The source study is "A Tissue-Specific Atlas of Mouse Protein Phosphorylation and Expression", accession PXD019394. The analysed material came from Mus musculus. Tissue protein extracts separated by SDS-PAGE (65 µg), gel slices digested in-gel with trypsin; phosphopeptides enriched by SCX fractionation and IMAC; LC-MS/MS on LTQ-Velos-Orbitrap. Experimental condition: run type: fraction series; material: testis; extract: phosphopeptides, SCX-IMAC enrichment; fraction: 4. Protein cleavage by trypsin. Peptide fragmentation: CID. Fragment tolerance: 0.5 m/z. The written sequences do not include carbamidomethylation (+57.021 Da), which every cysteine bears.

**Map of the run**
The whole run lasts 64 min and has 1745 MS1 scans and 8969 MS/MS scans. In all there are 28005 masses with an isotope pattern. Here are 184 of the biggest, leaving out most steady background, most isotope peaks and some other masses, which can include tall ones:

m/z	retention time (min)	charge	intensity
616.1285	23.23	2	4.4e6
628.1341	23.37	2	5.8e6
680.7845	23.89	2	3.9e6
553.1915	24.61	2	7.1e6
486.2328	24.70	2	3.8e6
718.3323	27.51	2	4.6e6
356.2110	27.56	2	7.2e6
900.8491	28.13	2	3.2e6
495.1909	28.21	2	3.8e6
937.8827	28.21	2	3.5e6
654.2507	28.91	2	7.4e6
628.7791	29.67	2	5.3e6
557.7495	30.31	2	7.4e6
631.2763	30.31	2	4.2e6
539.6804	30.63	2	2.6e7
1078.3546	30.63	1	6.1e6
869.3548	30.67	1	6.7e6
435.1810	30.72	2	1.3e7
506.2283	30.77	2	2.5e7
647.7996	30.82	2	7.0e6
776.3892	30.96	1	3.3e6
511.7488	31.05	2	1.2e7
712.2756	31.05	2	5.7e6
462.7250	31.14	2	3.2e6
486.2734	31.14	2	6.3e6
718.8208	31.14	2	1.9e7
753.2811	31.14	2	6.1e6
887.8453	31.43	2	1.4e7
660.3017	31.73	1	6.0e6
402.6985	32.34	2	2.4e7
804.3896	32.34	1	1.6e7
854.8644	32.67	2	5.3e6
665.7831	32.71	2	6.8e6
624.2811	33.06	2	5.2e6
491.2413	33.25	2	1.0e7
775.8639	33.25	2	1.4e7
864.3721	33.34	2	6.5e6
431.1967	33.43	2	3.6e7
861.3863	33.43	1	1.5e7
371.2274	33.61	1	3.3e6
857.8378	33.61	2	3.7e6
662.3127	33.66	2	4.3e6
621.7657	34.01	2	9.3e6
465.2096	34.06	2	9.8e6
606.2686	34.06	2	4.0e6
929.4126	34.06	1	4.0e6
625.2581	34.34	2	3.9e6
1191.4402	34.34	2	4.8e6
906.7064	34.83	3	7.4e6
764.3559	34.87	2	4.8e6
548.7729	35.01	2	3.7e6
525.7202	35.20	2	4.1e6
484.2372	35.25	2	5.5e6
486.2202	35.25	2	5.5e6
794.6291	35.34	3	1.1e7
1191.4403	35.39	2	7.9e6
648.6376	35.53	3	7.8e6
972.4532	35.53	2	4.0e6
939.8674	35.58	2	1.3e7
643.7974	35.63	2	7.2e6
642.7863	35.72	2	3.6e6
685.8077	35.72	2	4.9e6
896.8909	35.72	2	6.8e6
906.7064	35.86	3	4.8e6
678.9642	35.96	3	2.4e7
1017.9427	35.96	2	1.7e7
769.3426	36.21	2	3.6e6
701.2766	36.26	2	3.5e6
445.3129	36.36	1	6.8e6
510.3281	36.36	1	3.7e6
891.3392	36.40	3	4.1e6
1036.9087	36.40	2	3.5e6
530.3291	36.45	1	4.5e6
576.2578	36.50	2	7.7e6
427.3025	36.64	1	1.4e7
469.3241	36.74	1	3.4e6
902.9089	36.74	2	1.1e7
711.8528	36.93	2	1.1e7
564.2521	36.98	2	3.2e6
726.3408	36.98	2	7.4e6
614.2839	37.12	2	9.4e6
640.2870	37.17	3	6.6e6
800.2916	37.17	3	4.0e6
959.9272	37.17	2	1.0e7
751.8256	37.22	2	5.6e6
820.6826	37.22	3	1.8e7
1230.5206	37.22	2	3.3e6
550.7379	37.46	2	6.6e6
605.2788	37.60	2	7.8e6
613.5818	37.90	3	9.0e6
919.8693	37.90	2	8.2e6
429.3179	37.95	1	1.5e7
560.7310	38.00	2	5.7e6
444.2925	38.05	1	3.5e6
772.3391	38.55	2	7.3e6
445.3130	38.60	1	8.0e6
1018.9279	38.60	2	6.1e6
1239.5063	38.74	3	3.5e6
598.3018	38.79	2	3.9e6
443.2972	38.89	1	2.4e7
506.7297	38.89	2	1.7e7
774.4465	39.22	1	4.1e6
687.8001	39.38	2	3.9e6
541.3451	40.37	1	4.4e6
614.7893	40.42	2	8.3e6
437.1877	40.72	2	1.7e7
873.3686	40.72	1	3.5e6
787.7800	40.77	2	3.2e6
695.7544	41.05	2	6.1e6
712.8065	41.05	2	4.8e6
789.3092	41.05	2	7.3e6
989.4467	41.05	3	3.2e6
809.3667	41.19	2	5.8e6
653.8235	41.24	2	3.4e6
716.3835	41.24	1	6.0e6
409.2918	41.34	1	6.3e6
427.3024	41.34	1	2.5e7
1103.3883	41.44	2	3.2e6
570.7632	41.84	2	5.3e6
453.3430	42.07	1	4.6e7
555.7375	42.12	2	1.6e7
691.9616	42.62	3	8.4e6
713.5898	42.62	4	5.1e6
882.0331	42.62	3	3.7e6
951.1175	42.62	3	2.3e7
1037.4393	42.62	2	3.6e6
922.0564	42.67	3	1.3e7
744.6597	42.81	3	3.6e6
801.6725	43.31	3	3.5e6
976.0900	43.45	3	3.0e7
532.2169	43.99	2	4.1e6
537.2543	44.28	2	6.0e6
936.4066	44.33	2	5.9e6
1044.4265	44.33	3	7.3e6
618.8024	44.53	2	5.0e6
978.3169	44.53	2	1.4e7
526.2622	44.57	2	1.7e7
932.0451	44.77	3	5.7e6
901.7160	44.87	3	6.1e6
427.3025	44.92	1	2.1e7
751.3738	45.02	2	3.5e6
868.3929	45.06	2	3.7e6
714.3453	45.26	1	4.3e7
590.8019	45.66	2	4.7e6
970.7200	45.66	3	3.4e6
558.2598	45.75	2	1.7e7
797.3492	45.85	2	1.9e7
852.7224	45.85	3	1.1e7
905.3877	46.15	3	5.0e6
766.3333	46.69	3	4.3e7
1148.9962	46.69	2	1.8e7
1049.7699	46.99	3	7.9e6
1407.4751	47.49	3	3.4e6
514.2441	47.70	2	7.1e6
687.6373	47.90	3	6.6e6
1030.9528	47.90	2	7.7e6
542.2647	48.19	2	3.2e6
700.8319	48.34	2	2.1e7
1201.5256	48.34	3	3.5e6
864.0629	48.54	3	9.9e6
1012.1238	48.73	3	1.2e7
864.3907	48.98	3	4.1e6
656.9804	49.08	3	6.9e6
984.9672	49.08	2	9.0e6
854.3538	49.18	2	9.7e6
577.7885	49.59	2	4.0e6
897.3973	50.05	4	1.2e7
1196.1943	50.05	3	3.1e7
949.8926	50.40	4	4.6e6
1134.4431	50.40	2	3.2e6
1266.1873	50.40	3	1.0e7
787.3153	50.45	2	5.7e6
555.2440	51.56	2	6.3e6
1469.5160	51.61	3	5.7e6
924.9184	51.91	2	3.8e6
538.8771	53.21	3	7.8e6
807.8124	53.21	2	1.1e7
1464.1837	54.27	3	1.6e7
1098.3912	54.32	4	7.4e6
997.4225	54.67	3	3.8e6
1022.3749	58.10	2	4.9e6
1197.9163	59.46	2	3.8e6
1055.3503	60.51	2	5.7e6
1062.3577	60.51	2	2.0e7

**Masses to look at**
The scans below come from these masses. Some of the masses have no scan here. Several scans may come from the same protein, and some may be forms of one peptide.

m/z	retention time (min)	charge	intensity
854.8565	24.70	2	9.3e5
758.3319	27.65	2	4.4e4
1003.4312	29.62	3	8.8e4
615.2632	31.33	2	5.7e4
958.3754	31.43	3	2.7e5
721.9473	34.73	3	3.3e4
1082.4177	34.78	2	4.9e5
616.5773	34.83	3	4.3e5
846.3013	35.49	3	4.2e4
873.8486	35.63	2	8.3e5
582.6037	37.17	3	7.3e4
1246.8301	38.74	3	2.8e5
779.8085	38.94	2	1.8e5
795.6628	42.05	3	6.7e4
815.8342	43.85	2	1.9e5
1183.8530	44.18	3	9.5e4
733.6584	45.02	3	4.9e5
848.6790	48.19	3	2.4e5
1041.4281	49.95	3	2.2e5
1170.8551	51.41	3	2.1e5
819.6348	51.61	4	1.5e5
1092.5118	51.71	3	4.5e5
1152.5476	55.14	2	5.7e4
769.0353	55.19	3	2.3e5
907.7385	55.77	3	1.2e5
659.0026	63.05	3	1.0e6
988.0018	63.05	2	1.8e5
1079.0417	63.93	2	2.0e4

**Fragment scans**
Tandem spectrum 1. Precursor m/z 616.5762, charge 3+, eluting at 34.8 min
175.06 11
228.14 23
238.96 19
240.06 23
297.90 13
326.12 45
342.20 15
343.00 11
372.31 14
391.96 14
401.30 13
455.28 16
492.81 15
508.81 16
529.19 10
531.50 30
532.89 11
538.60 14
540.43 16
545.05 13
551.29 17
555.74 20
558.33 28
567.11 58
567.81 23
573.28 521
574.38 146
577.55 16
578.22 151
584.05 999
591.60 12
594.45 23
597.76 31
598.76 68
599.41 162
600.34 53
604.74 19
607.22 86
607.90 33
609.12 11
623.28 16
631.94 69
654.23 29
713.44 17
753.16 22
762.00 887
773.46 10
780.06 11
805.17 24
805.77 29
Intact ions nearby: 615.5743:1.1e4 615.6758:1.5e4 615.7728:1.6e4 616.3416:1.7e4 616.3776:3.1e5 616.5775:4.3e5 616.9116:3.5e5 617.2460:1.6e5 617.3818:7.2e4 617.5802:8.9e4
Matches:
1. S(ph)ASPYPTHCLSS(ph)PQR: 0.65
2. SAS(ph)PYPTHCLSS(ph)PQR: 0.25
Peak identities for the first candidate:
ion	m/z
y(4)	567.11
y(5) +S	654.23
y(10)++	631.94
y(12)++ +PY	762.00
b(3) +S(ph)AS	326.12
b(10)++	597.76
b(3)-H3PO4	228.14
precursor-H3PO4+++	584.05

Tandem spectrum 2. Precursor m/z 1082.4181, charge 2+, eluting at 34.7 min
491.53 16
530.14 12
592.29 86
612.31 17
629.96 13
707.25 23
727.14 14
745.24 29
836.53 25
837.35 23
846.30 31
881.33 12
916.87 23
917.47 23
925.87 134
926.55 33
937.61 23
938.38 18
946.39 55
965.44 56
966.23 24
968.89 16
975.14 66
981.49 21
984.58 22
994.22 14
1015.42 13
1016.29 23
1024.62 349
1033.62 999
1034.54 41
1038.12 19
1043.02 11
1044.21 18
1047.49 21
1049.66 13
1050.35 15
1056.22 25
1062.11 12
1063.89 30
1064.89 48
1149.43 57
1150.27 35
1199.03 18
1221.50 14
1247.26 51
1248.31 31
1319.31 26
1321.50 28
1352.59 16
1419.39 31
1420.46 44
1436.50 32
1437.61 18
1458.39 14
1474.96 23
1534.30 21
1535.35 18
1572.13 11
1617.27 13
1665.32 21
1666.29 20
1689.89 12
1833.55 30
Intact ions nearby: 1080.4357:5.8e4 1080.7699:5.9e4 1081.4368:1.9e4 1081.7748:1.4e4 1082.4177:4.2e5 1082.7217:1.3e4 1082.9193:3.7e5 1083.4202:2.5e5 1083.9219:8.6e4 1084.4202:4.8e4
Matches:
1. SQGPEMDTAS(ph)DEEDTSGLSK: 0.98
Peak identities:
ion	m/z
y(6)	592.29
y(7) +D	707.25
y(8) +E	836.53
y(9) +E	965.44
y(13)	1419.39
y(17)++	946.39
b(7)	745.24
b(8) +T	846.30
b(9) +A	917.47
y(11)-H3PO4	1149.43
y(13)-H3PO4	1321.50
y(14)-H3PO4	1436.50
y(18)-H3PO4++	925.87
precursor-H3PO4++	1033.62
y(11)-H3PO4 M+1	1150.27
y(14)-H3PO4 M+1	1437.61

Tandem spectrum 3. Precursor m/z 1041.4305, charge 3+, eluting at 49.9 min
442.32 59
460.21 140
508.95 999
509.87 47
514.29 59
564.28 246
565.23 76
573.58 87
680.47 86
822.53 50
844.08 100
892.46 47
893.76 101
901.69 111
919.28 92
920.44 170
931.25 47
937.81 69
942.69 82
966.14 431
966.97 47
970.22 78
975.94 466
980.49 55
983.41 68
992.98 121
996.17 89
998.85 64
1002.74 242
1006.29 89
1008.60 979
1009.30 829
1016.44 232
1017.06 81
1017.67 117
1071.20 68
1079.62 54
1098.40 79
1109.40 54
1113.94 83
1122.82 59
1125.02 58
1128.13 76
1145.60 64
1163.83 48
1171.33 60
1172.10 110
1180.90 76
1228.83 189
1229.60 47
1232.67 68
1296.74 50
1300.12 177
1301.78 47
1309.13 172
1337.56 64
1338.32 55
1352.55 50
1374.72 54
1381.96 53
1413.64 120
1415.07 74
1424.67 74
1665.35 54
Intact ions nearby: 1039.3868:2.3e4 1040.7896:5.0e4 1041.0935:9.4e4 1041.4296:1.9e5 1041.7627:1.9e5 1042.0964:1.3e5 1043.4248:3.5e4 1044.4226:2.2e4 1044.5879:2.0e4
Matches:
1. AGS(ph)PLCNSNLQDS(ph)EEDVEPPSYHLFR picked at isotope +1: 0.95
Peak identities:
ion	m/z
y(6)	822.53
y(7) +P	919.28
y(7)++	460.21
y(8) +P	1016.44
y(8)++	508.95
y(9) +E	1145.60
y(9)++	573.58
y(11)++ +DV	680.47
y(17)++	1071.20
y(18)++ +N	1128.13
y(20)++ +NS	1228.83
y(23)++ +PLC	1413.64
b(12)	1337.56
y(14)-H3PO4++	844.08
y(19)-H3PO4++	1122.82
precursor-H3PO4+++	1008.60

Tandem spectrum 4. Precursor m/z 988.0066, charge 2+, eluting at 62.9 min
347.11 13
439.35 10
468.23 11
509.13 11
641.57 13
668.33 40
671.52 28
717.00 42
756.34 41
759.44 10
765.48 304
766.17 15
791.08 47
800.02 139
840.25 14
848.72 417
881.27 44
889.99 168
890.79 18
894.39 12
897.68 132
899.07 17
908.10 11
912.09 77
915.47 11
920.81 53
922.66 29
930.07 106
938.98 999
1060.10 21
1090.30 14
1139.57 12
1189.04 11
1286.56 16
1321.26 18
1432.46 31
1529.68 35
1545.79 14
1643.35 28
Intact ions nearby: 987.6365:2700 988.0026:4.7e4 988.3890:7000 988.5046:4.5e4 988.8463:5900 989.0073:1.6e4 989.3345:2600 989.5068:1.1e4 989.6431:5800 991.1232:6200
Matches:
1. T(ph)PS(ph)PPPPILEDIILGKK: 0.90
Peak identities:
ion	m/z
y(12)++	668.33
y(13)++ +P	717.00
y(14) +P	1529.68
y(14)++	765.48
y(15)++ +S(ph)	848.72
y(16)++ +P	897.68
b(9)	1060.10
b(14)	1643.35
y(14)-H2O++	756.34
y(15)-H3PO4++	800.02
b(8)-NH3	930.07
b(13)-H3PO4	1432.46
precursor-H3PO4++	938.98

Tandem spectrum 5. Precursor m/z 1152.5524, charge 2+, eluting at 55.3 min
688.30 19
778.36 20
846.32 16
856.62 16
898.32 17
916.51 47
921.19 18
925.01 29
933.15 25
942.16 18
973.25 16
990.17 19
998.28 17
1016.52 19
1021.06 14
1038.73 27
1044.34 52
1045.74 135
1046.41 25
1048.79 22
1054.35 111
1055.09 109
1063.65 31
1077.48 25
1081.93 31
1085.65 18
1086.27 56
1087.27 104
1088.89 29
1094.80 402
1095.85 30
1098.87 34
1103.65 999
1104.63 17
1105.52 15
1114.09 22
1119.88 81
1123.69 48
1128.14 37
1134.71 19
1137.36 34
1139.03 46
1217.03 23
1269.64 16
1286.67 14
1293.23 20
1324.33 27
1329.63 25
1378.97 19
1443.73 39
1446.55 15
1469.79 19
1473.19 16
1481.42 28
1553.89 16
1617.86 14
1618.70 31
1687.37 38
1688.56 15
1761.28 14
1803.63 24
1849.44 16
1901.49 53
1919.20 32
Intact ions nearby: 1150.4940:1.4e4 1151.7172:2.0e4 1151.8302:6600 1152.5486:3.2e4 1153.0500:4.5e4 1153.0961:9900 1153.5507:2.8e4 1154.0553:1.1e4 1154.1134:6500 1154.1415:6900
Matches:
1. NLNLVS(ph)STAS(ph)IKDLADVDLR: 0.35
2. NLNLVSS(ph)TAS(ph)IKDLADVDLR: 0.30
3. NLNLVSST(ph)AS(ph)IKDLADVDLR: 0.15
4. NLNLVS(ph)S(ph)TASIKDLADVDLR: 0.05
Peak identities for the first candidate:
ion	m/z
y(9)	1044.34
y(11) +S(ph)I	1324.33
y(18)++	1038.73
b(15)	1687.37
b(17) +DV	1901.49
y(19)-H3PO4++	1046.41
y(19)-H2O++	1086.27
b(17)-H3PO4	1803.63
precursor-H3PO4++	1103.65
b(15) M+1	1688.56

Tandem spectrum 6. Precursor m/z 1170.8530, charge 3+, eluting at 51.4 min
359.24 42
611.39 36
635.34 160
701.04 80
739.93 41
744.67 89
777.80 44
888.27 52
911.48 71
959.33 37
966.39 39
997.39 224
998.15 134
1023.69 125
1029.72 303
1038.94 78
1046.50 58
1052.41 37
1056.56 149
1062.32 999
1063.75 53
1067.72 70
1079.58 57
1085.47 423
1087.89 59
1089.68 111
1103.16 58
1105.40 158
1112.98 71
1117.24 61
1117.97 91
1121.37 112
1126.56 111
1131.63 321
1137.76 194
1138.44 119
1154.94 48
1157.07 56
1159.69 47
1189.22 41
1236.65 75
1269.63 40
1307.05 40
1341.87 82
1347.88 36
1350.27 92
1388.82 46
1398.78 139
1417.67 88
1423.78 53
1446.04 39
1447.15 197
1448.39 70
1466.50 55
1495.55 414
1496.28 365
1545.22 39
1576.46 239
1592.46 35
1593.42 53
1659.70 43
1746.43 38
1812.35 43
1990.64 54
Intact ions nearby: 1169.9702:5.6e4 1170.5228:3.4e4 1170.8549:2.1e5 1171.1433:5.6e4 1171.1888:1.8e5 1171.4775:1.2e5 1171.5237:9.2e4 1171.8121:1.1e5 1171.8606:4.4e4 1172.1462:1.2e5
Matches:
1. ASS(ph)PPPPPPSS(ph)PSSGASSSSLSMPVSLGWRDPSR picked at isotope +1: 0.20
2. ASS(ph)PPPPPPSSPSS(ph)GASSSSLSMPVSLGWRDPSR picked at isotope +1: 0.10
3. ASS(ph)PPPPPPSSPS(ph)SGASSSSLSMPVSLGWRDPSR picked at isotope +1: 0.10
4. ASS(ph)PPPPPPSSPSSGAS(ph)SSSLSMPVSLGWRDPSR picked at isotope +1: 0.10
5. something else: 0.50
Peak identities for the first candidate:
ion	m/z
y(3) +PSR	359.24
y(11)	1269.63
y(11)++	635.34
y(12)++ +M	701.04
y(13)++ +S	744.67
y(20)++	1038.94
y(26)++	1350.27
y(27)++ +P	1398.78
y(28)++ +P	1447.15
y(29)++ +P	1495.55
y(31)+++ +PP	1062.32
y(32)+++ +S(ph)	1117.97
b(23)++	1121.37
b(28)++	1347.88
b(31)++ +WRD	1576.46
y(32)-H3PO4+++	1085.47
b(22)-H2O++	1046.50
y(30)-H3PO4+++ or y(29)+++	997.39
y(31)-H3PO4+++ or y(30)+++	1029.72
y(9)-NH3 or y(31)-H2O+++	1056.56
precursor-H3PO4+++	1137.76

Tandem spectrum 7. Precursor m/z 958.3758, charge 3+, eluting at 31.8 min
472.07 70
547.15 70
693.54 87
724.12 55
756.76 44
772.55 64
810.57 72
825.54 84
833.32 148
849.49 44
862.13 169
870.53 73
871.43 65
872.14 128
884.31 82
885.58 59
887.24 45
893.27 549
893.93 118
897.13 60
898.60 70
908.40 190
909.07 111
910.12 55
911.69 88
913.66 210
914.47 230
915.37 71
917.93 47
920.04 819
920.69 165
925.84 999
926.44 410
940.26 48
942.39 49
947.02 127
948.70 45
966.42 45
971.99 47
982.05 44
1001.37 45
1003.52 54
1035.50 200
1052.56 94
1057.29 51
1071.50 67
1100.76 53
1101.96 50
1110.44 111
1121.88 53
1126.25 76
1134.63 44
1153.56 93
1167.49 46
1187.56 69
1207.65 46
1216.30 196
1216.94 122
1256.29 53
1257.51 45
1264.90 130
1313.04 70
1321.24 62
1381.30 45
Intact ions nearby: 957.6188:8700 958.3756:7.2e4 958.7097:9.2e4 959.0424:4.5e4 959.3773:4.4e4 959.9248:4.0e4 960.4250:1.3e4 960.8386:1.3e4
Matches:
1. SGSLGS(ph)SNGDS(ph)DTEREVSDSQAGQNTK: 0.45
2. SGSLGSS(ph)NGDS(ph)DTEREVSDSQAGQNTK: 0.30
3. SGSLGS(ph)S(ph)NGDSDTEREVSDSQAGQNTK: 0.10
4. something else: 0.15
Peak identities for the first candidate:
ion	m/z
y(5)	547.15
y(8) +SQA	833.32
y(10) +SD	1035.50
y(11) +V	1134.63
y(15)++	825.54
y(17)++ +S(ph)D	966.42
y(19)++ +GD	1052.56
b(10)	942.39
b(17)++	920.04
y(19)-H3PO4++	1003.52
y(22)-H3PO4++	1187.56
y(23)-H3PO4++	1216.30
b(12)-H3PO4	1126.25
b(15)-H3PO4++	756.76
b(18)-H3PO4++	914.47
b(19)-H3PO4++	971.99
b(24)-H3PO4++	1207.65
y(23)++ or b(25)-H3PO4++	1264.90
precursor-H3PO4+++	925.84

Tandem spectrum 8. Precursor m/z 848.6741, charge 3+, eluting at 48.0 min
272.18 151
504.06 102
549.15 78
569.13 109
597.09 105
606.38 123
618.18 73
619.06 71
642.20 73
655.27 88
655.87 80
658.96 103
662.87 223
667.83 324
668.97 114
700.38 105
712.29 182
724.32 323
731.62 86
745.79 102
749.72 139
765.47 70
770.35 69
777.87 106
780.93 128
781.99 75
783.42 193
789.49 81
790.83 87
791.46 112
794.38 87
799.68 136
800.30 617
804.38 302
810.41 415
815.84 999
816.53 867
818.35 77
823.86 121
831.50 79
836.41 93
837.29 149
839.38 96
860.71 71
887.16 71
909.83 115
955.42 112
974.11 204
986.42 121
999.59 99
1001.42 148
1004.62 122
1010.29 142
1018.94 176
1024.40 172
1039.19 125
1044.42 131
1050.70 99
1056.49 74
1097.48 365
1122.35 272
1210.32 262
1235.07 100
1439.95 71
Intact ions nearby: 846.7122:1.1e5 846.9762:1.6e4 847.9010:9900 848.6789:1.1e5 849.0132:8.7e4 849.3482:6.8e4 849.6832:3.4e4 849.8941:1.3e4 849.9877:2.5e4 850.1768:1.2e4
Matches:
1. GRLT(ph)PS(ph)PDIIVLS(ph)DNEASS(ph)PR: 0.75
2. GRLT(ph)PS(ph)PDIIVLS(ph)DNEAS(ph)SPR: 0.25
Peak identities for the first candidate:
ion	m/z
y(2) +PR	272.18
y(5) +ASS(ph)	597.09
y(8) +DNE	955.42
y(9) +S(ph)	1122.35
y(10)++ +L	618.18
y(11)++ +V	667.83
y(12)++ +I	724.32
y(13)++ +I	780.93
y(15)++ +PD	887.16
y(17)++ +PS(ph)	1018.94
b(9)	1097.48
b(9)++	549.15
b(11)++ +IV	655.27
b(12)++ +L	712.29
b(15)++ +S(ph)DN	909.83
y(9)-H3PO4	1024.40
y(11)-H2O++	658.96
y(14)-H3PO4++	789.49
b(9)-H3PO4	999.59
b(12)-H3PO4++	662.87
b(15)-H3PO4++	860.71
b(18)-H3PO4++	1004.62
b(18)-H2O++	1044.42
precursor-H3PO4+++	815.84

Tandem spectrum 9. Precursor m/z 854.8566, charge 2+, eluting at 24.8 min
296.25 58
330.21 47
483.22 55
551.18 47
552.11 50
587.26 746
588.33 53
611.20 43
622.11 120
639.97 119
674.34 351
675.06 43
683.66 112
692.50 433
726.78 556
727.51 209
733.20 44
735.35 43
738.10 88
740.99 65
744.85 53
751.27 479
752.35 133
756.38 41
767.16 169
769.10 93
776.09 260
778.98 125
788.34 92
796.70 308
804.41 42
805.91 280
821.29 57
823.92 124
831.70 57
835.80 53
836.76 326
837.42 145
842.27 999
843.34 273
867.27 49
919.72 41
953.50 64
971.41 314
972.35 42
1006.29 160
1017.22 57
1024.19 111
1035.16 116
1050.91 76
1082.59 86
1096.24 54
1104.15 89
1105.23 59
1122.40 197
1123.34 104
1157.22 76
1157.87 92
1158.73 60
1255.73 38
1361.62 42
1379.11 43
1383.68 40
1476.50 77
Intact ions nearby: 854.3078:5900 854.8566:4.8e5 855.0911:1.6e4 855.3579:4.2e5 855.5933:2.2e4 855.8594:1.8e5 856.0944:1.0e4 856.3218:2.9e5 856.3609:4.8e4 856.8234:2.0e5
Matches:
1. ASS(ph)PEGEEPASPQQSK: 0.95
Peak identities:
ion	m/z
y(5)	587.26
y(6) +S	674.34
y(8) +PA	842.27
y(9) +E	971.41
y(13)	1383.68
y(13)++	692.50
y(14)++ +S(ph)	776.09
b(5)	552.11
b(7) +GE	738.10
b(8) +E	867.27
b(10) +PA	1035.16
b(11) +S	1122.40
y(9)-H2O	953.50
y(14)-H3PO4++	726.78
b(8)-H3PO4	769.10
b(10)-H2O	1017.22
precursor-H3PO4++	805.91
y(5) M+1	588.33
y(8) M+1	843.34
y(9) M+1	972.35
b(11) M+1	1123.34

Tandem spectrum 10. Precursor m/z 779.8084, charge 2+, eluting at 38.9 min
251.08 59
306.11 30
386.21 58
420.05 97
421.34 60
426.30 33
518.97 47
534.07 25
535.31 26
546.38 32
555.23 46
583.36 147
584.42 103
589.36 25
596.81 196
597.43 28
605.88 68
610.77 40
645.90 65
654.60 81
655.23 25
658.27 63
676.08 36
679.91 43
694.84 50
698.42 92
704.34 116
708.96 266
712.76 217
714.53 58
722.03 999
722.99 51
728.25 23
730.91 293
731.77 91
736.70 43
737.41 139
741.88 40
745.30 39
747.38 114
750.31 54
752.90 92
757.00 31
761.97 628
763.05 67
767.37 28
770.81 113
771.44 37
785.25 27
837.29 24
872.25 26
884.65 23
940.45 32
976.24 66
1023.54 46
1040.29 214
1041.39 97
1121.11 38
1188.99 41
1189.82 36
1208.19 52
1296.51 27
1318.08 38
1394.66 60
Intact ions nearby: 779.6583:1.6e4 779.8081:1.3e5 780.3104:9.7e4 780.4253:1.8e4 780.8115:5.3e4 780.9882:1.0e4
Matches:
1. YSTS(ph)PASSDYSWK: 0.95
Peak identities:
ion	m/z
y(3) +SWK	420.05
y(4) +Y	583.36
y(6) +SD	785.25
y(7) +S	872.25
y(9) +PA	1040.29
y(11)++ +TS(ph)	654.60
b(2) +YS	251.08
b(4) +TS(ph)	518.97
b(9)	976.24
y(6)-H2O	767.37
y(10)-H3PO4++	555.23
y(11)-H3PO4++	605.88
b(4)-H3PO4	421.34
b(6)-H3PO4	589.36
b(7)-H3PO4	676.08
y(5) or y(12)++	698.42
precursor-H3PO4++	730.91
precursor-H2O++	770.81

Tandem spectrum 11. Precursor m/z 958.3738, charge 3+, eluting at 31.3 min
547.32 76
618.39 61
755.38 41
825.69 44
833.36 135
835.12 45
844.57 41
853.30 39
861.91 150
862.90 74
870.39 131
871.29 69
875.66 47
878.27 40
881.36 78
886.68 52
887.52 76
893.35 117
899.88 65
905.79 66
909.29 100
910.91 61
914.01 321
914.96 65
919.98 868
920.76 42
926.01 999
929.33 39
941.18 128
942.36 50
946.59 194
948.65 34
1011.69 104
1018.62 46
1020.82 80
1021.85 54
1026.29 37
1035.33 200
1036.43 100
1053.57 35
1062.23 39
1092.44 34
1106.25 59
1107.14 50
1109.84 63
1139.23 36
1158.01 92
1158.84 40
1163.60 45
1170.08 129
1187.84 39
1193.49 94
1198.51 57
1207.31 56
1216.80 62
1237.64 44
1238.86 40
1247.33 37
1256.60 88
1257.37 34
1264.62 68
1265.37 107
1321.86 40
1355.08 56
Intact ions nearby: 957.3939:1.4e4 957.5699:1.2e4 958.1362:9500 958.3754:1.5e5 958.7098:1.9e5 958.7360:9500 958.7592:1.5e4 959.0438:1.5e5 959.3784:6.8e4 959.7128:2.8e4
Matches:
1. S(ph)GSLGSSNGDS(ph)DTEREVSDSQAGQNTK: 0.10
2. SGSLGS(ph)SNGDS(ph)DTEREVSDSQAGQNTK: 0.10
3. SGS(ph)LGSSNGDS(ph)DTEREVSDSQAGQNTK: 0.10
4. SGSLGSS(ph)NGDS(ph)DTEREVSDSQAGQNTK: 0.10
5. something else: 0.60
Peak identities for the first candidate:
ion	m/z
y(5)	547.32
y(6) +A	618.39
y(8) +SQ	833.36
y(10) +SD	1035.33
b(16)++	870.39
b(17)++ +V	919.98
b(19)++ +SD	1020.82
b(24)++	1256.60
b(18)-H3PO4++	914.01
b(25)-H3PO4++	1264.62
precursor-H3PO4+++	926.01
y(10) M+1	1036.43

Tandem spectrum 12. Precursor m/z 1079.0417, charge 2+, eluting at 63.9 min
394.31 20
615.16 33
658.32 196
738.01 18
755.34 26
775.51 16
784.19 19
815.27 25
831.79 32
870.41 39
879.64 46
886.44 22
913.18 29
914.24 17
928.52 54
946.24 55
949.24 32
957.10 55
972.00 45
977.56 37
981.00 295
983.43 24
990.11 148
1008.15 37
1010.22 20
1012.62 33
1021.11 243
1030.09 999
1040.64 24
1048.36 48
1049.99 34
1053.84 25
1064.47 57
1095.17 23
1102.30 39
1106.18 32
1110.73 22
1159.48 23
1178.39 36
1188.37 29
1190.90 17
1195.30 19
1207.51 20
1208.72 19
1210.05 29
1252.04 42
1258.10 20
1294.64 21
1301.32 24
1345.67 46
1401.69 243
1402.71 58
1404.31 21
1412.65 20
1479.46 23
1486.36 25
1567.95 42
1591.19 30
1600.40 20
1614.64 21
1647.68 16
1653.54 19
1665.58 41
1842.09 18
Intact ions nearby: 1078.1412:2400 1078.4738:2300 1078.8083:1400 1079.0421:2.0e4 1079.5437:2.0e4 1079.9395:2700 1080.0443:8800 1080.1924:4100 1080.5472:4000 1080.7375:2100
Matches:
1. GPRT(ph)PS(ph)PPPPILEDIILGK: 0.99
Peak identities:
ion	m/z
y(6)	658.32
y(10)	1110.73
y(13) +PPP	1401.69
b(14)	1614.64
y(15)-H3PO4	1567.95
b(4)-H3PO4	394.31
b(7)-H3PO4	755.34
b(9)-H3PO4	949.24
b(11)-H3PO4	1159.48
b(15)-H3PO4++	815.27
b(17)-H3PO4++	928.52
b(18)-H3PO4++	957.10
precursor-H3PO4++	1030.09
y(13) M+1	1402.71

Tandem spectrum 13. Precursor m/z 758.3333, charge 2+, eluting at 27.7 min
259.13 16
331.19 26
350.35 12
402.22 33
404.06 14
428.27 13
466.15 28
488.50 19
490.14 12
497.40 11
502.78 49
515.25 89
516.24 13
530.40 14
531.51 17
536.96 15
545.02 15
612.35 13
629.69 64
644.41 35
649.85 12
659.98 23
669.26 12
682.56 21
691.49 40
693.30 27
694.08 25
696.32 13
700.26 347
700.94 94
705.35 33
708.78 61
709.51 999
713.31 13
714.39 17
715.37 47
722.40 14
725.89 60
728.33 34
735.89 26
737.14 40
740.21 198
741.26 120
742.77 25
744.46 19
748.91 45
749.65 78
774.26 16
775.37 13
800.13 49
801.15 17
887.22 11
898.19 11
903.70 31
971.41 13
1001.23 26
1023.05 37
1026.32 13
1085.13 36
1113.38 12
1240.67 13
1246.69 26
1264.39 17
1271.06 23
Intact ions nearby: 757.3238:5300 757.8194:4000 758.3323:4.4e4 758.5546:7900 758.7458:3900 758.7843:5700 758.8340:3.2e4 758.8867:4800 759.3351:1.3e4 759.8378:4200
Matches: no reliable match

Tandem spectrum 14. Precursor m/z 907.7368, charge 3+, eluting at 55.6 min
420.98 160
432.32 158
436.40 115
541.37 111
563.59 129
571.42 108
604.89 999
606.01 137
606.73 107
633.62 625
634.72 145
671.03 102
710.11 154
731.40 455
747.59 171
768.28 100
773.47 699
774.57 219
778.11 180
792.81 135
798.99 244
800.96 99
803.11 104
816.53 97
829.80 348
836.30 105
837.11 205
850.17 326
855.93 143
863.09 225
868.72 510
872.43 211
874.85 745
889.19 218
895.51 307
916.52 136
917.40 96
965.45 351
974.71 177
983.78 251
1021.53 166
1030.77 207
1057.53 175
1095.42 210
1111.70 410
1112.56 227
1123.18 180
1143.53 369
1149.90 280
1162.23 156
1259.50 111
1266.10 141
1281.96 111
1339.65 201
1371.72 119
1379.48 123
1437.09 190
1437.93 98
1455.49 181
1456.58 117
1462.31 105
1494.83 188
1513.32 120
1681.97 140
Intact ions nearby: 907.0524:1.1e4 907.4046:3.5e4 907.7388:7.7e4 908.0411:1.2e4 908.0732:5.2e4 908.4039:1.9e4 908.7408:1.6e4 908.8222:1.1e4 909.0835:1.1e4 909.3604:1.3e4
Matches:
1. ESQMT(ph)PS(ph)HGGSPVGPPQLPIMGSLR picked at isotope +1: 0.35
2. ESQMT(ph)PSHGGS(ph)PVGPPQLPIMGSLR picked at isotope +1: 0.30
3. ES(ph)QMT(ph)PSHGGSPVGPPQLPIMGSLR picked at isotope +1: 0.10
4. ESQMTPS(ph)HGGS(ph)PVGPPQLPIMGSLR picked at isotope +1: 0.05
5. something else: 0.20
Peak identities for the first candidate:
ion	m/z
y(4)	432.32
y(7) +PIM	773.47
y(10) +PQL	1111.70
y(11)++ +P	604.89
y(12)++ +G	633.62
y(14)++ +PV	731.40
y(21)++	1123.18
y(22)+++ +M	792.81
b(11)	1259.50
b(13) +PV	1455.49
b(18)++	974.71
b(17)-H3PO4++	868.72
b(18)-H2O++	965.45
b(20)-H3PO4++	1030.77
y(20)-H3PO4++ or y(19)++	983.78
precursor-H3PO4+++	874.85
y(7) M+1	774.57
y(10) M+1	1112.56
b(13) M+1	1456.58

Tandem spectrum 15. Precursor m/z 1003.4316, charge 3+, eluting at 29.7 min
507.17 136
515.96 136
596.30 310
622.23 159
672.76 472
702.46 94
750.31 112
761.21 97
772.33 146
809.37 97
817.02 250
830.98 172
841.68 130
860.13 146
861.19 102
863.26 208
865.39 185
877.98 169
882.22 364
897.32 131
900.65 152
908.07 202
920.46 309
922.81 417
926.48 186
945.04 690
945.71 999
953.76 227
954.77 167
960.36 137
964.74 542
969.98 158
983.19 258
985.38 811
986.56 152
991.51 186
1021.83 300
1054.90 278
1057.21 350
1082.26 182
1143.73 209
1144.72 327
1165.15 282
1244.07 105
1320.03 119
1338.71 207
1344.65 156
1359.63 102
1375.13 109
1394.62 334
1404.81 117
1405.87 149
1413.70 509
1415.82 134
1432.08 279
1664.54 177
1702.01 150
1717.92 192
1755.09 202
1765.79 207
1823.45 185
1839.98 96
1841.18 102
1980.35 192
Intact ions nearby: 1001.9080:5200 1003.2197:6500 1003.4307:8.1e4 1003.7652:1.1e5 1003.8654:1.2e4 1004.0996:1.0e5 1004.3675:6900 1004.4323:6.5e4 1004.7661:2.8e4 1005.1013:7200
Matches:
1. MAEESSSSSSSSS(ph)PTAATSQQQQQQQLK: 0.85
2. MAEESSSSSSSS(ph)SPTAATSQQQQQQQLK: 0.10
Peak identities for the first candidate:
ion	m/z
y(6)	772.33
y(7) +Q	900.65
y(10)++ +SQQ	622.23
y(11) +T	1344.65
y(11)++	672.76
y(12) +A	1415.82
y(16)++	926.48
y(17)++ +S	969.98
y(19)++ +SS	1057.21
b(8)	809.37
b(10) +SS	983.19
b(17)	1664.54
b(18) +T	1765.79
b(21)++ +SQQ	1054.90
b(26)++	1375.13
b(27)++ +L	1432.08
y(18)-H3PO4++	964.74
y(26)-H2O++	1394.62
b(14)-H2O++	702.46

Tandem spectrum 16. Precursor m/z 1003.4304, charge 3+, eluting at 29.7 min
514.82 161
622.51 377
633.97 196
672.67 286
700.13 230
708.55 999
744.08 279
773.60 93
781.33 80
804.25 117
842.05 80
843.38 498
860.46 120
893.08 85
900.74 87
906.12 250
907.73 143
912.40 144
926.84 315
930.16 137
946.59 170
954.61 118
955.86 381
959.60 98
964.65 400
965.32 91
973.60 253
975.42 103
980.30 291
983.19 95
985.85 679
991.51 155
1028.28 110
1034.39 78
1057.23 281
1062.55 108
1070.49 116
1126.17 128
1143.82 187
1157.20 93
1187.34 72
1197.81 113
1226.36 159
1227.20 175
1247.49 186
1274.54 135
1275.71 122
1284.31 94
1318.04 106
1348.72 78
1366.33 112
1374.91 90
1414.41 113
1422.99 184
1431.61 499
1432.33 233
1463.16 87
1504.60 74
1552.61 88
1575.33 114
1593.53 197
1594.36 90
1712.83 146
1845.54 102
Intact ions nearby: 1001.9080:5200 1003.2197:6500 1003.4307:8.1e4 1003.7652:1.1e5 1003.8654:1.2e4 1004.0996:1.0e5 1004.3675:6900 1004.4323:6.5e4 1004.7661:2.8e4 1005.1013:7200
Matches:
1. MAEESSSSSSSSS(ph)PTAATSQQQQQQQLK: 0.25
2. MAEESSSSSSSS(ph)SPTAATSQQQQQQQLK: 0.20
3. MAEESSSSSSS(ph)SSPTAATSQQQQQQQLK: 0.20
4. MAEESSSS(ph)SSSSSPTAATSQQQQQQQLK: 0.10
5. something else: 0.25
Peak identities for the first candidate:
ion	m/z
y(7)	900.74
y(8)++ +Q	514.82
y(10)++ +SQ	622.51
y(12)++ +AT	708.55
y(13)++ +A	744.08
y(15)++ +PT	843.38
y(19)++	1057.23
y(21)++ +SS	1143.82
y(22)++ +S	1187.34
y(24)++ +SS	1274.54
b(10)	983.19
b(11) +S	1070.49
b(16)	1593.53
b(26)++	1374.91
b(27)++ +L	1431.61
y(18)-H3PO4++	964.65
b(10)-H2O	965.32
b(13)-H3PO4	1226.36
b(15)-H2O	1504.60
b(26)-H2O++	1366.33
a(8)	781.33
b(19)++ or y(16)++	926.84
b(16) M+1	1594.36

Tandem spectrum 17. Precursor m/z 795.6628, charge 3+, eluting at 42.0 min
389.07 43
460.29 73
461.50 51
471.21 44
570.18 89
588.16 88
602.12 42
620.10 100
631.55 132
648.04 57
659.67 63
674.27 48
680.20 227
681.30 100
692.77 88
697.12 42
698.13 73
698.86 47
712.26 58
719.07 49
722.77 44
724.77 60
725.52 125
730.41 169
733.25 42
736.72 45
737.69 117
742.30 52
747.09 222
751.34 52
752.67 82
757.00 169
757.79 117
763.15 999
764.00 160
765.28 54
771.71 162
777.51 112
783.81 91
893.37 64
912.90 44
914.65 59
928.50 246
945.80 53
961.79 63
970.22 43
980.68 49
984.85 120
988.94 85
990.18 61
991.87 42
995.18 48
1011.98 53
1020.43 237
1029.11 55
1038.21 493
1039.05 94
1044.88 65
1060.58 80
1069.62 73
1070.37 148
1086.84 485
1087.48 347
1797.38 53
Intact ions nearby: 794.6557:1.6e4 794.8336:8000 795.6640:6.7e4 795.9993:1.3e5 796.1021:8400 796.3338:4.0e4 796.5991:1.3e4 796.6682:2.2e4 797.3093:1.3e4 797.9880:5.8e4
Matches:
1. VIS(ph)DSESDIGGS(ph)DVEFKPDTK: 0.30
2. VISDSES(ph)DIGGS(ph)DVEFKPDTK: 0.30
3. VISDS(ph)ESDIGGS(ph)DVEFKPDTK: 0.30
Peak identities for the first candidate:
ion	m/z
y(4)	460.29
y(5) +K	588.16
y(12)++	680.20
y(13)++ +I	736.72
y(16)+++ +ESD	602.12
y(19)++ +S(ph)DS	1086.84
b(18)++	1011.98
b(19)++ +D	1069.62
y(12)-H3PO4++	631.55
y(16)-H2O++	893.37
y(19)-H3PO4++	1038.21
b(9)-H3PO4	928.50
b(17)-H3PO4++	914.65
b(19)-H3PO4++	1020.43
b(14)-H2O++ or b(14)-NH3++	752.67
y(9)-H2O or b(19)-H2O++	1060.58
precursor-H3PO4+++	763.15

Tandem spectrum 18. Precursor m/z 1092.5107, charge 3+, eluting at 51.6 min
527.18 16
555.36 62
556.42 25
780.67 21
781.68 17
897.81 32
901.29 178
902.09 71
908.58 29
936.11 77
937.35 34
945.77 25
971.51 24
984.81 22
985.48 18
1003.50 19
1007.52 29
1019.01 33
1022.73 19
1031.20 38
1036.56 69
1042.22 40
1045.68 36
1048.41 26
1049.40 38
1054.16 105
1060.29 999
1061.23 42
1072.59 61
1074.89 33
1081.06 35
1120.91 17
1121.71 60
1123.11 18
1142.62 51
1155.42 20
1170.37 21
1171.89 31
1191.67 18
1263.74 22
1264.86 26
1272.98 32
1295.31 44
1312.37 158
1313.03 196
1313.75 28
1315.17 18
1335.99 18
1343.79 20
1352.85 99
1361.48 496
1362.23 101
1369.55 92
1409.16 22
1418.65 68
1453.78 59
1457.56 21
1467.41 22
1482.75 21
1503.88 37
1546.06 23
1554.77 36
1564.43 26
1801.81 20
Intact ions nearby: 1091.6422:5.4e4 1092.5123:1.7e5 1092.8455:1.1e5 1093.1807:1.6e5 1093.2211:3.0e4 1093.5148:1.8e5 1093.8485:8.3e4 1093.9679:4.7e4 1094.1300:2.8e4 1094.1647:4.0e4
Matches:
1. APTTALPQGVVMAAS(ph)PGSLHS(ph)PQQLAEEATR: 0.65
2. APTTALPQGVVMAAS(ph)PGS(ph)LHSPQQLAEEATR: 0.15
3. S(ph)TDRLPSAHTCFNQLDLPAYESFEKLR: 0.05
Peak identities for the first candidate:
ion	m/z
y(9)	1045.68
y(10) +P	1142.62
y(16)++	901.29
y(24)++	1313.03
y(25)++ +P	1361.48
y(28)++ +TAL	1503.88
b(6)	555.36
y(24)-H3PO4++	1263.74
a(10)	908.58
precursor-H3PO4+++	1060.29
b(6) M+1	556.42

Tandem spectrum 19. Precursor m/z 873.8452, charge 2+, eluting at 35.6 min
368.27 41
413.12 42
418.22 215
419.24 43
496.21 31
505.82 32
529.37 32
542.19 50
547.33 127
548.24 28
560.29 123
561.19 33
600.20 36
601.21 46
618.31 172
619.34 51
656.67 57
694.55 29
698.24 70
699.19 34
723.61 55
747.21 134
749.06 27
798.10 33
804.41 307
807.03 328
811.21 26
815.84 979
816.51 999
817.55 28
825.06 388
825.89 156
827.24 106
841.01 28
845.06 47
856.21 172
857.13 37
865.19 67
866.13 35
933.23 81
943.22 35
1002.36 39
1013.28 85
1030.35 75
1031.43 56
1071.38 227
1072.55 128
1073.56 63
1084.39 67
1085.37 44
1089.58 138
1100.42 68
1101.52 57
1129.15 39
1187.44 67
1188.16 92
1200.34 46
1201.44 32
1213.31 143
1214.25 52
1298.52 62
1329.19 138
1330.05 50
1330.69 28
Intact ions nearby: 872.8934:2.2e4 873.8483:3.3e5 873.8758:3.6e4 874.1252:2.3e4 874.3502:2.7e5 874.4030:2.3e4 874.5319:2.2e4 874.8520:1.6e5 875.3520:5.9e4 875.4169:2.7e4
Matches:
1. MGLEESS(ph)EGEAEGSVR: 0.95
2. MGLEES(ph)SEGEAEGSVR: 0.05
Peak identities for the first candidate:
ion	m/z
y(4)	418.22
y(5) +E	547.33
y(6) +A	618.31
y(7) +E	747.21
y(8) +G	804.41
y(9) +E	933.23
y(10) +S(ph)	1100.42
y(11) +S	1187.44
b(5)	560.29
b(8) +SS(ph)E	943.22
b(11) +GEA	1200.34
y(5)-H2O	529.37
y(6)-NH3	601.21
y(10)-H3PO4	1002.36
y(11)-H3PO4	1089.58
y(12)-H2O	1298.52
b(4)-H2O	413.12
b(5)-H2O	542.19
precursor-H3PO4++	825.06
y(4) M+1	419.24
y(5) M+1	548.24
b(5) M+1	561.19
y(10) M+1	1101.52
b(11) M+1	1201.44

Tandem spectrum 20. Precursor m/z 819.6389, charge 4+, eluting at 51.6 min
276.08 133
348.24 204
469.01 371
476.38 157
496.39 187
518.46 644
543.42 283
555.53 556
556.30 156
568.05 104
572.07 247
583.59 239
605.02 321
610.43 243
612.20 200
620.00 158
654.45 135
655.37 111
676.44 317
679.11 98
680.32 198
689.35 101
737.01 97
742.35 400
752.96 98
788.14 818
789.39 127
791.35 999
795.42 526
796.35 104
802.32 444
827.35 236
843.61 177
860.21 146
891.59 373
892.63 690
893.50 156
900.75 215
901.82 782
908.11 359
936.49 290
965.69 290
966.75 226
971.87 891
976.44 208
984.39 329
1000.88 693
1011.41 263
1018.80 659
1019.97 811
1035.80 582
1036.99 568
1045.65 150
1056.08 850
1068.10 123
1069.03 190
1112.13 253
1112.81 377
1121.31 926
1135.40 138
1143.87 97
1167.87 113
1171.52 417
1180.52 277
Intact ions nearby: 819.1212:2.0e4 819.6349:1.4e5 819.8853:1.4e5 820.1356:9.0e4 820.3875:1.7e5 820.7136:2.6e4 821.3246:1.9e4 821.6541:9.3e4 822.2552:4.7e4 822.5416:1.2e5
Matches:
1. APTTALPQGVVMAAS(ph)PGSLHS(ph)PQQLAEEATR: 0.60
2. APTTALPQGVVMAASPGS(ph)LHS(ph)PQQLAEEATR: 0.25
3. APTTALPQGVVMAAS(ph)PGS(ph)LHSPQQLAEEATR: 0.10
Peak identities for the first candidate:
ion	m/z
y(2) +TR	276.08
y(4) +EA	476.38
y(6) +AE	676.44
y(7) +L	789.39
y(9) +QQ	1045.65
y(10)++ +P	572.07
y(18)++	1019.97
y(20)++ +MA	1121.31
y(25)+++	908.11
b(6)	555.53
b(10)	936.49
b(11) +V	1035.80
b(23)++	1180.52
b(21)-H3PO4++	1018.80
b(20)++ or y(17)++	984.39
precursor-H3PO4++++	795.42

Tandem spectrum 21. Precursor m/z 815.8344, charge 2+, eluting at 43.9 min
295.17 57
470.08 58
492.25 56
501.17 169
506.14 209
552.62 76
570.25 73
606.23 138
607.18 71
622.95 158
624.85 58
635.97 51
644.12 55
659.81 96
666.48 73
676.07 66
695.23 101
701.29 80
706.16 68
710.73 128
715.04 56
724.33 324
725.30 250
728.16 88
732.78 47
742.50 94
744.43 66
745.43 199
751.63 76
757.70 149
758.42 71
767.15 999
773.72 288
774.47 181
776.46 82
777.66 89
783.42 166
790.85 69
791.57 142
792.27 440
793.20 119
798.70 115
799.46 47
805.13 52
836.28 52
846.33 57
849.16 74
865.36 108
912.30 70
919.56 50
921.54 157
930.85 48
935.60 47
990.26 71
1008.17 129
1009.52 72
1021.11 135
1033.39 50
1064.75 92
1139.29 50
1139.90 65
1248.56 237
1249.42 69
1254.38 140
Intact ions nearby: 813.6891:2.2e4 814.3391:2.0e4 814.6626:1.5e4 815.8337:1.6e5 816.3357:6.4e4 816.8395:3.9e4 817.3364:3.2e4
Matches:
1. YVNDMWPGS(ph)PQEK: 0.99
Peak identities:
ion	m/z
y(4)	501.17
y(8)	1008.17
y(9) +M	1139.29
y(10) +D	1254.38
b(4)	492.25
b(5) +M	622.95
y(5)-H3PO4	570.25
y(7)-H3PO4	724.33
y(7)-NH3	805.13
y(8)-H2O	990.26
b(5)-NH3	606.23
b(6)-NH3	792.27
precursor-H3PO4++	767.15
b(5)-NH3 M+1	607.18
b(6)-NH3 M+1	793.20

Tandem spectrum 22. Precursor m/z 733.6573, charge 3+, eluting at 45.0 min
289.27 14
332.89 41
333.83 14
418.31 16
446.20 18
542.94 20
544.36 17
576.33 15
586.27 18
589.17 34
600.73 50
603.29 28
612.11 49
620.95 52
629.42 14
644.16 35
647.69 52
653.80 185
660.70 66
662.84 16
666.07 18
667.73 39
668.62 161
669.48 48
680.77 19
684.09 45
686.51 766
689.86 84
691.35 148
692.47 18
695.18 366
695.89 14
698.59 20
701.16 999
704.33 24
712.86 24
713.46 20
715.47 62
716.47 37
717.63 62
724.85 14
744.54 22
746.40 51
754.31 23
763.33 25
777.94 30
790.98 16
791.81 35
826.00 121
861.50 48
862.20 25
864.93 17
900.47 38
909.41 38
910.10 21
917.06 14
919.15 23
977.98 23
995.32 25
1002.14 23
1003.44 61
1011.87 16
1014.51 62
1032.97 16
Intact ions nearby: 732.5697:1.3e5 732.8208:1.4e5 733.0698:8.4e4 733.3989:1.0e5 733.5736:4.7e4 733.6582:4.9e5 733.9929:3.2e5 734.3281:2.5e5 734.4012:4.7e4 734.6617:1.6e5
Matches:
1. TS(ph)LS(ph)PESHPIEDGITLSQK: 0.55
2. T(ph)SLS(ph)PESHPIEDGITLSQK: 0.40
Peak identities for the first candidate:
ion	m/z
y(7)	746.40
y(8) +D	861.50
y(13)++	712.86
y(15)++ +PE	826.00
y(16)++ +S(ph)	909.41
b(7)	862.20
b(11)-H3PO4++	620.95
b(14)-H3PO4++	763.33
b(18)-H3PO4++	977.98
precursor-H3PO4+++	701.16

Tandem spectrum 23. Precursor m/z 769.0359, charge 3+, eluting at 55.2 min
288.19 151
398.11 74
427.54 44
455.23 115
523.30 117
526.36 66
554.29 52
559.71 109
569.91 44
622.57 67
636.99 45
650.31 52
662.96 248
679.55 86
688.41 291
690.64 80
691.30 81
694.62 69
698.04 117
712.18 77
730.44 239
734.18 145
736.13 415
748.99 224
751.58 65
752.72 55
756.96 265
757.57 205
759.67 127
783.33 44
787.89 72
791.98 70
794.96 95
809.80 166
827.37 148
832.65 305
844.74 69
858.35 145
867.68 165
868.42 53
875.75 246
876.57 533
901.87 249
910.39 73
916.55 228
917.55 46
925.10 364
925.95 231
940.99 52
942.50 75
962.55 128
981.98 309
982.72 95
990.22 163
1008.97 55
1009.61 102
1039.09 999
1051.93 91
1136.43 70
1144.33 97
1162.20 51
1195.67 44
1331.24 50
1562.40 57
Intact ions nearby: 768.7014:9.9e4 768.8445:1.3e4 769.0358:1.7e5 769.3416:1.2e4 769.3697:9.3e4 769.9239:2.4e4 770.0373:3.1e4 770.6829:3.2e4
Matches:
1. NLNLVSS(ph)TAS(ph)IKDLADVDLR picked at isotope +1: 0.70
2. NLNLVS(ph)STAS(ph)IKDLADVDLR picked at isotope +1: 0.15
3. NLNLVSS(ph)T(ph)ASIKDLADVDLR picked at isotope +1: 0.05
Peak identities for the first candidate:
ion	m/z
y(2) +LR	288.19
y(6)	688.41
y(8) +DL	916.55
y(11)++ +S(ph)IK	662.96
y(13)++ +TA	748.99
y(14)++ +S(ph)	832.65
y(15)++ +S	875.75
y(16)++ +V	925.10
y(17)++ +L	981.98
y(18)++ +N	1039.09
b(4)	455.23
b(5) +V	554.29
b(15)++	844.74
b(16)++ +D	901.87
b(18)++ +VD	1008.97
y(18)-H3PO4++	990.22
b(9)-H2O	962.55
b(17)-H2O++	942.50
a(5)	526.36
precursor-H3PO4+++	736.13
y(8) M+1	917.55

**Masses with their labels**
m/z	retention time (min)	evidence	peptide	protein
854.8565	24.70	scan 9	ASS(ph)PEGEEPASPQQSK	Pard3b
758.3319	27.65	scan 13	unknown	-
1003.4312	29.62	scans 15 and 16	MAEESSSSSSSSS(ph)PTAATSQQQQQQQLK (site uncertain)	Cul4b
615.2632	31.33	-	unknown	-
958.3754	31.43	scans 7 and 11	SGSLGS(ph)SNGDS(ph)DTEREVSDSQAGQNTK (site uncertain)	Hirip3
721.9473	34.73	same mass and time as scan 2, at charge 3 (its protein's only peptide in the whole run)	SQGPEMDTAS(ph)DEEDTSGLSK	Ankrd48 (rests on one peptide)
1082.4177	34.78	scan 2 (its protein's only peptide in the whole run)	SQGPEMDTAS(ph)DEEDTSGLSK	Ankrd48 (rests on one peptide)
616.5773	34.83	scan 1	S(ph)ASPYPTHCLSS(ph)PQR (site uncertain)	Zc3h13
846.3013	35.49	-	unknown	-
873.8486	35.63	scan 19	MGLEESS(ph)EGEAEGSVR (site uncertain)	Hirip3
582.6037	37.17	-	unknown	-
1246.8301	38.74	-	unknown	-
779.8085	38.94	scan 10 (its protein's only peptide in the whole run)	YSTS(ph)PASSDYSWK	Ttc14 (rests on one peptide)
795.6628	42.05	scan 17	VIS(ph)DSESDIGGS(ph)DVEFKPDTK (site uncertain)	Msh6
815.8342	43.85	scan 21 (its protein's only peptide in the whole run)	YVNDMWPGS(ph)PQEK	Rsrp1 (rests on one peptide)
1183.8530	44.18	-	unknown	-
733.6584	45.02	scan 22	TS(ph)LS(ph)PESHPIEDGITLSQK (site uncertain)	Pwwp3a
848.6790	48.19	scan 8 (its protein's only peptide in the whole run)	GRLT(ph)PS(ph)PDIIVLS(ph)DNEASS(ph)PR (site uncertain)	Gatad2b (rests on one peptide)
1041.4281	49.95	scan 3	AGS(ph)PLCNSNLQDS(ph)EEDVEPPSYHLFR picked at isotope +1	Arhgap35
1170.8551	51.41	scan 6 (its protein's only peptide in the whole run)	ASS(ph)PPPPPPSS(ph)PSSGASSSSLSMPVSLGWRDPSR picked at isotope +1 (only a guess)	Uncharacterized protein C4orf46 homolog (Q3UUX7), if the peptide is right (rests on one peptide)
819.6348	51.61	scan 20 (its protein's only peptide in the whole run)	APTTALPQGVVMAAS(ph)PGSLHS(ph)PQQLAEEATR (site uncertain)	Crem (rests on one peptide)
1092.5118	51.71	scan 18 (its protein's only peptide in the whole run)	APTTALPQGVVMAAS(ph)PGSLHS(ph)PQQLAEEATR (modification uncertain)	Crem (rests on one peptide)
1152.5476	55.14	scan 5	NLNLVS(ph)STAS(ph)IKDLADVDLR (site uncertain)	Arhgap35
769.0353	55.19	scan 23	NLNLVSS(ph)TAS(ph)IKDLADVDLR picked at isotope +1 (site uncertain)	Arhgap35
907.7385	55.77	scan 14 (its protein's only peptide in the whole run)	ESQMT(ph)PS(ph)HGGSPVGPPQLPIMGSLR picked at isotope +1 (only a guess)	Brpf1, if the peptide is right (rests on one peptide)
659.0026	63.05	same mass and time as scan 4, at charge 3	T(ph)PS(ph)PPPPILEDIILGKK	Zc3h13
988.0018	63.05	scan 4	T(ph)PS(ph)PPPPILEDIILGKK	Zc3h13
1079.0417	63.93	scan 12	GPRT(ph)PS(ph)PPPPILEDIILGK	Zc3h13

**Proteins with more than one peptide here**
- Scans 1, 4 and 12: 3 peptides of Zinc finger CCCH domain-containing protein 13 (Zc3h13, E9Q784). These scans cover residues 260-279 and 369-383 of its 1729 residues.
- Scans 3, 5 and 23: 2 peptides of Rho GTPase-activating protein 35 (Arhgap35, Q91YM2). These scans cover residues 764-783 and 973-998 of its 1499 residues.
- Scans 7 and 19: 2 peptides of HIRA-interacting protein 3 (Hirip3, Q8BLH7). These scans cover residues 147-162 and 379-405 of its 601 residues. Scan 11 may belong here too.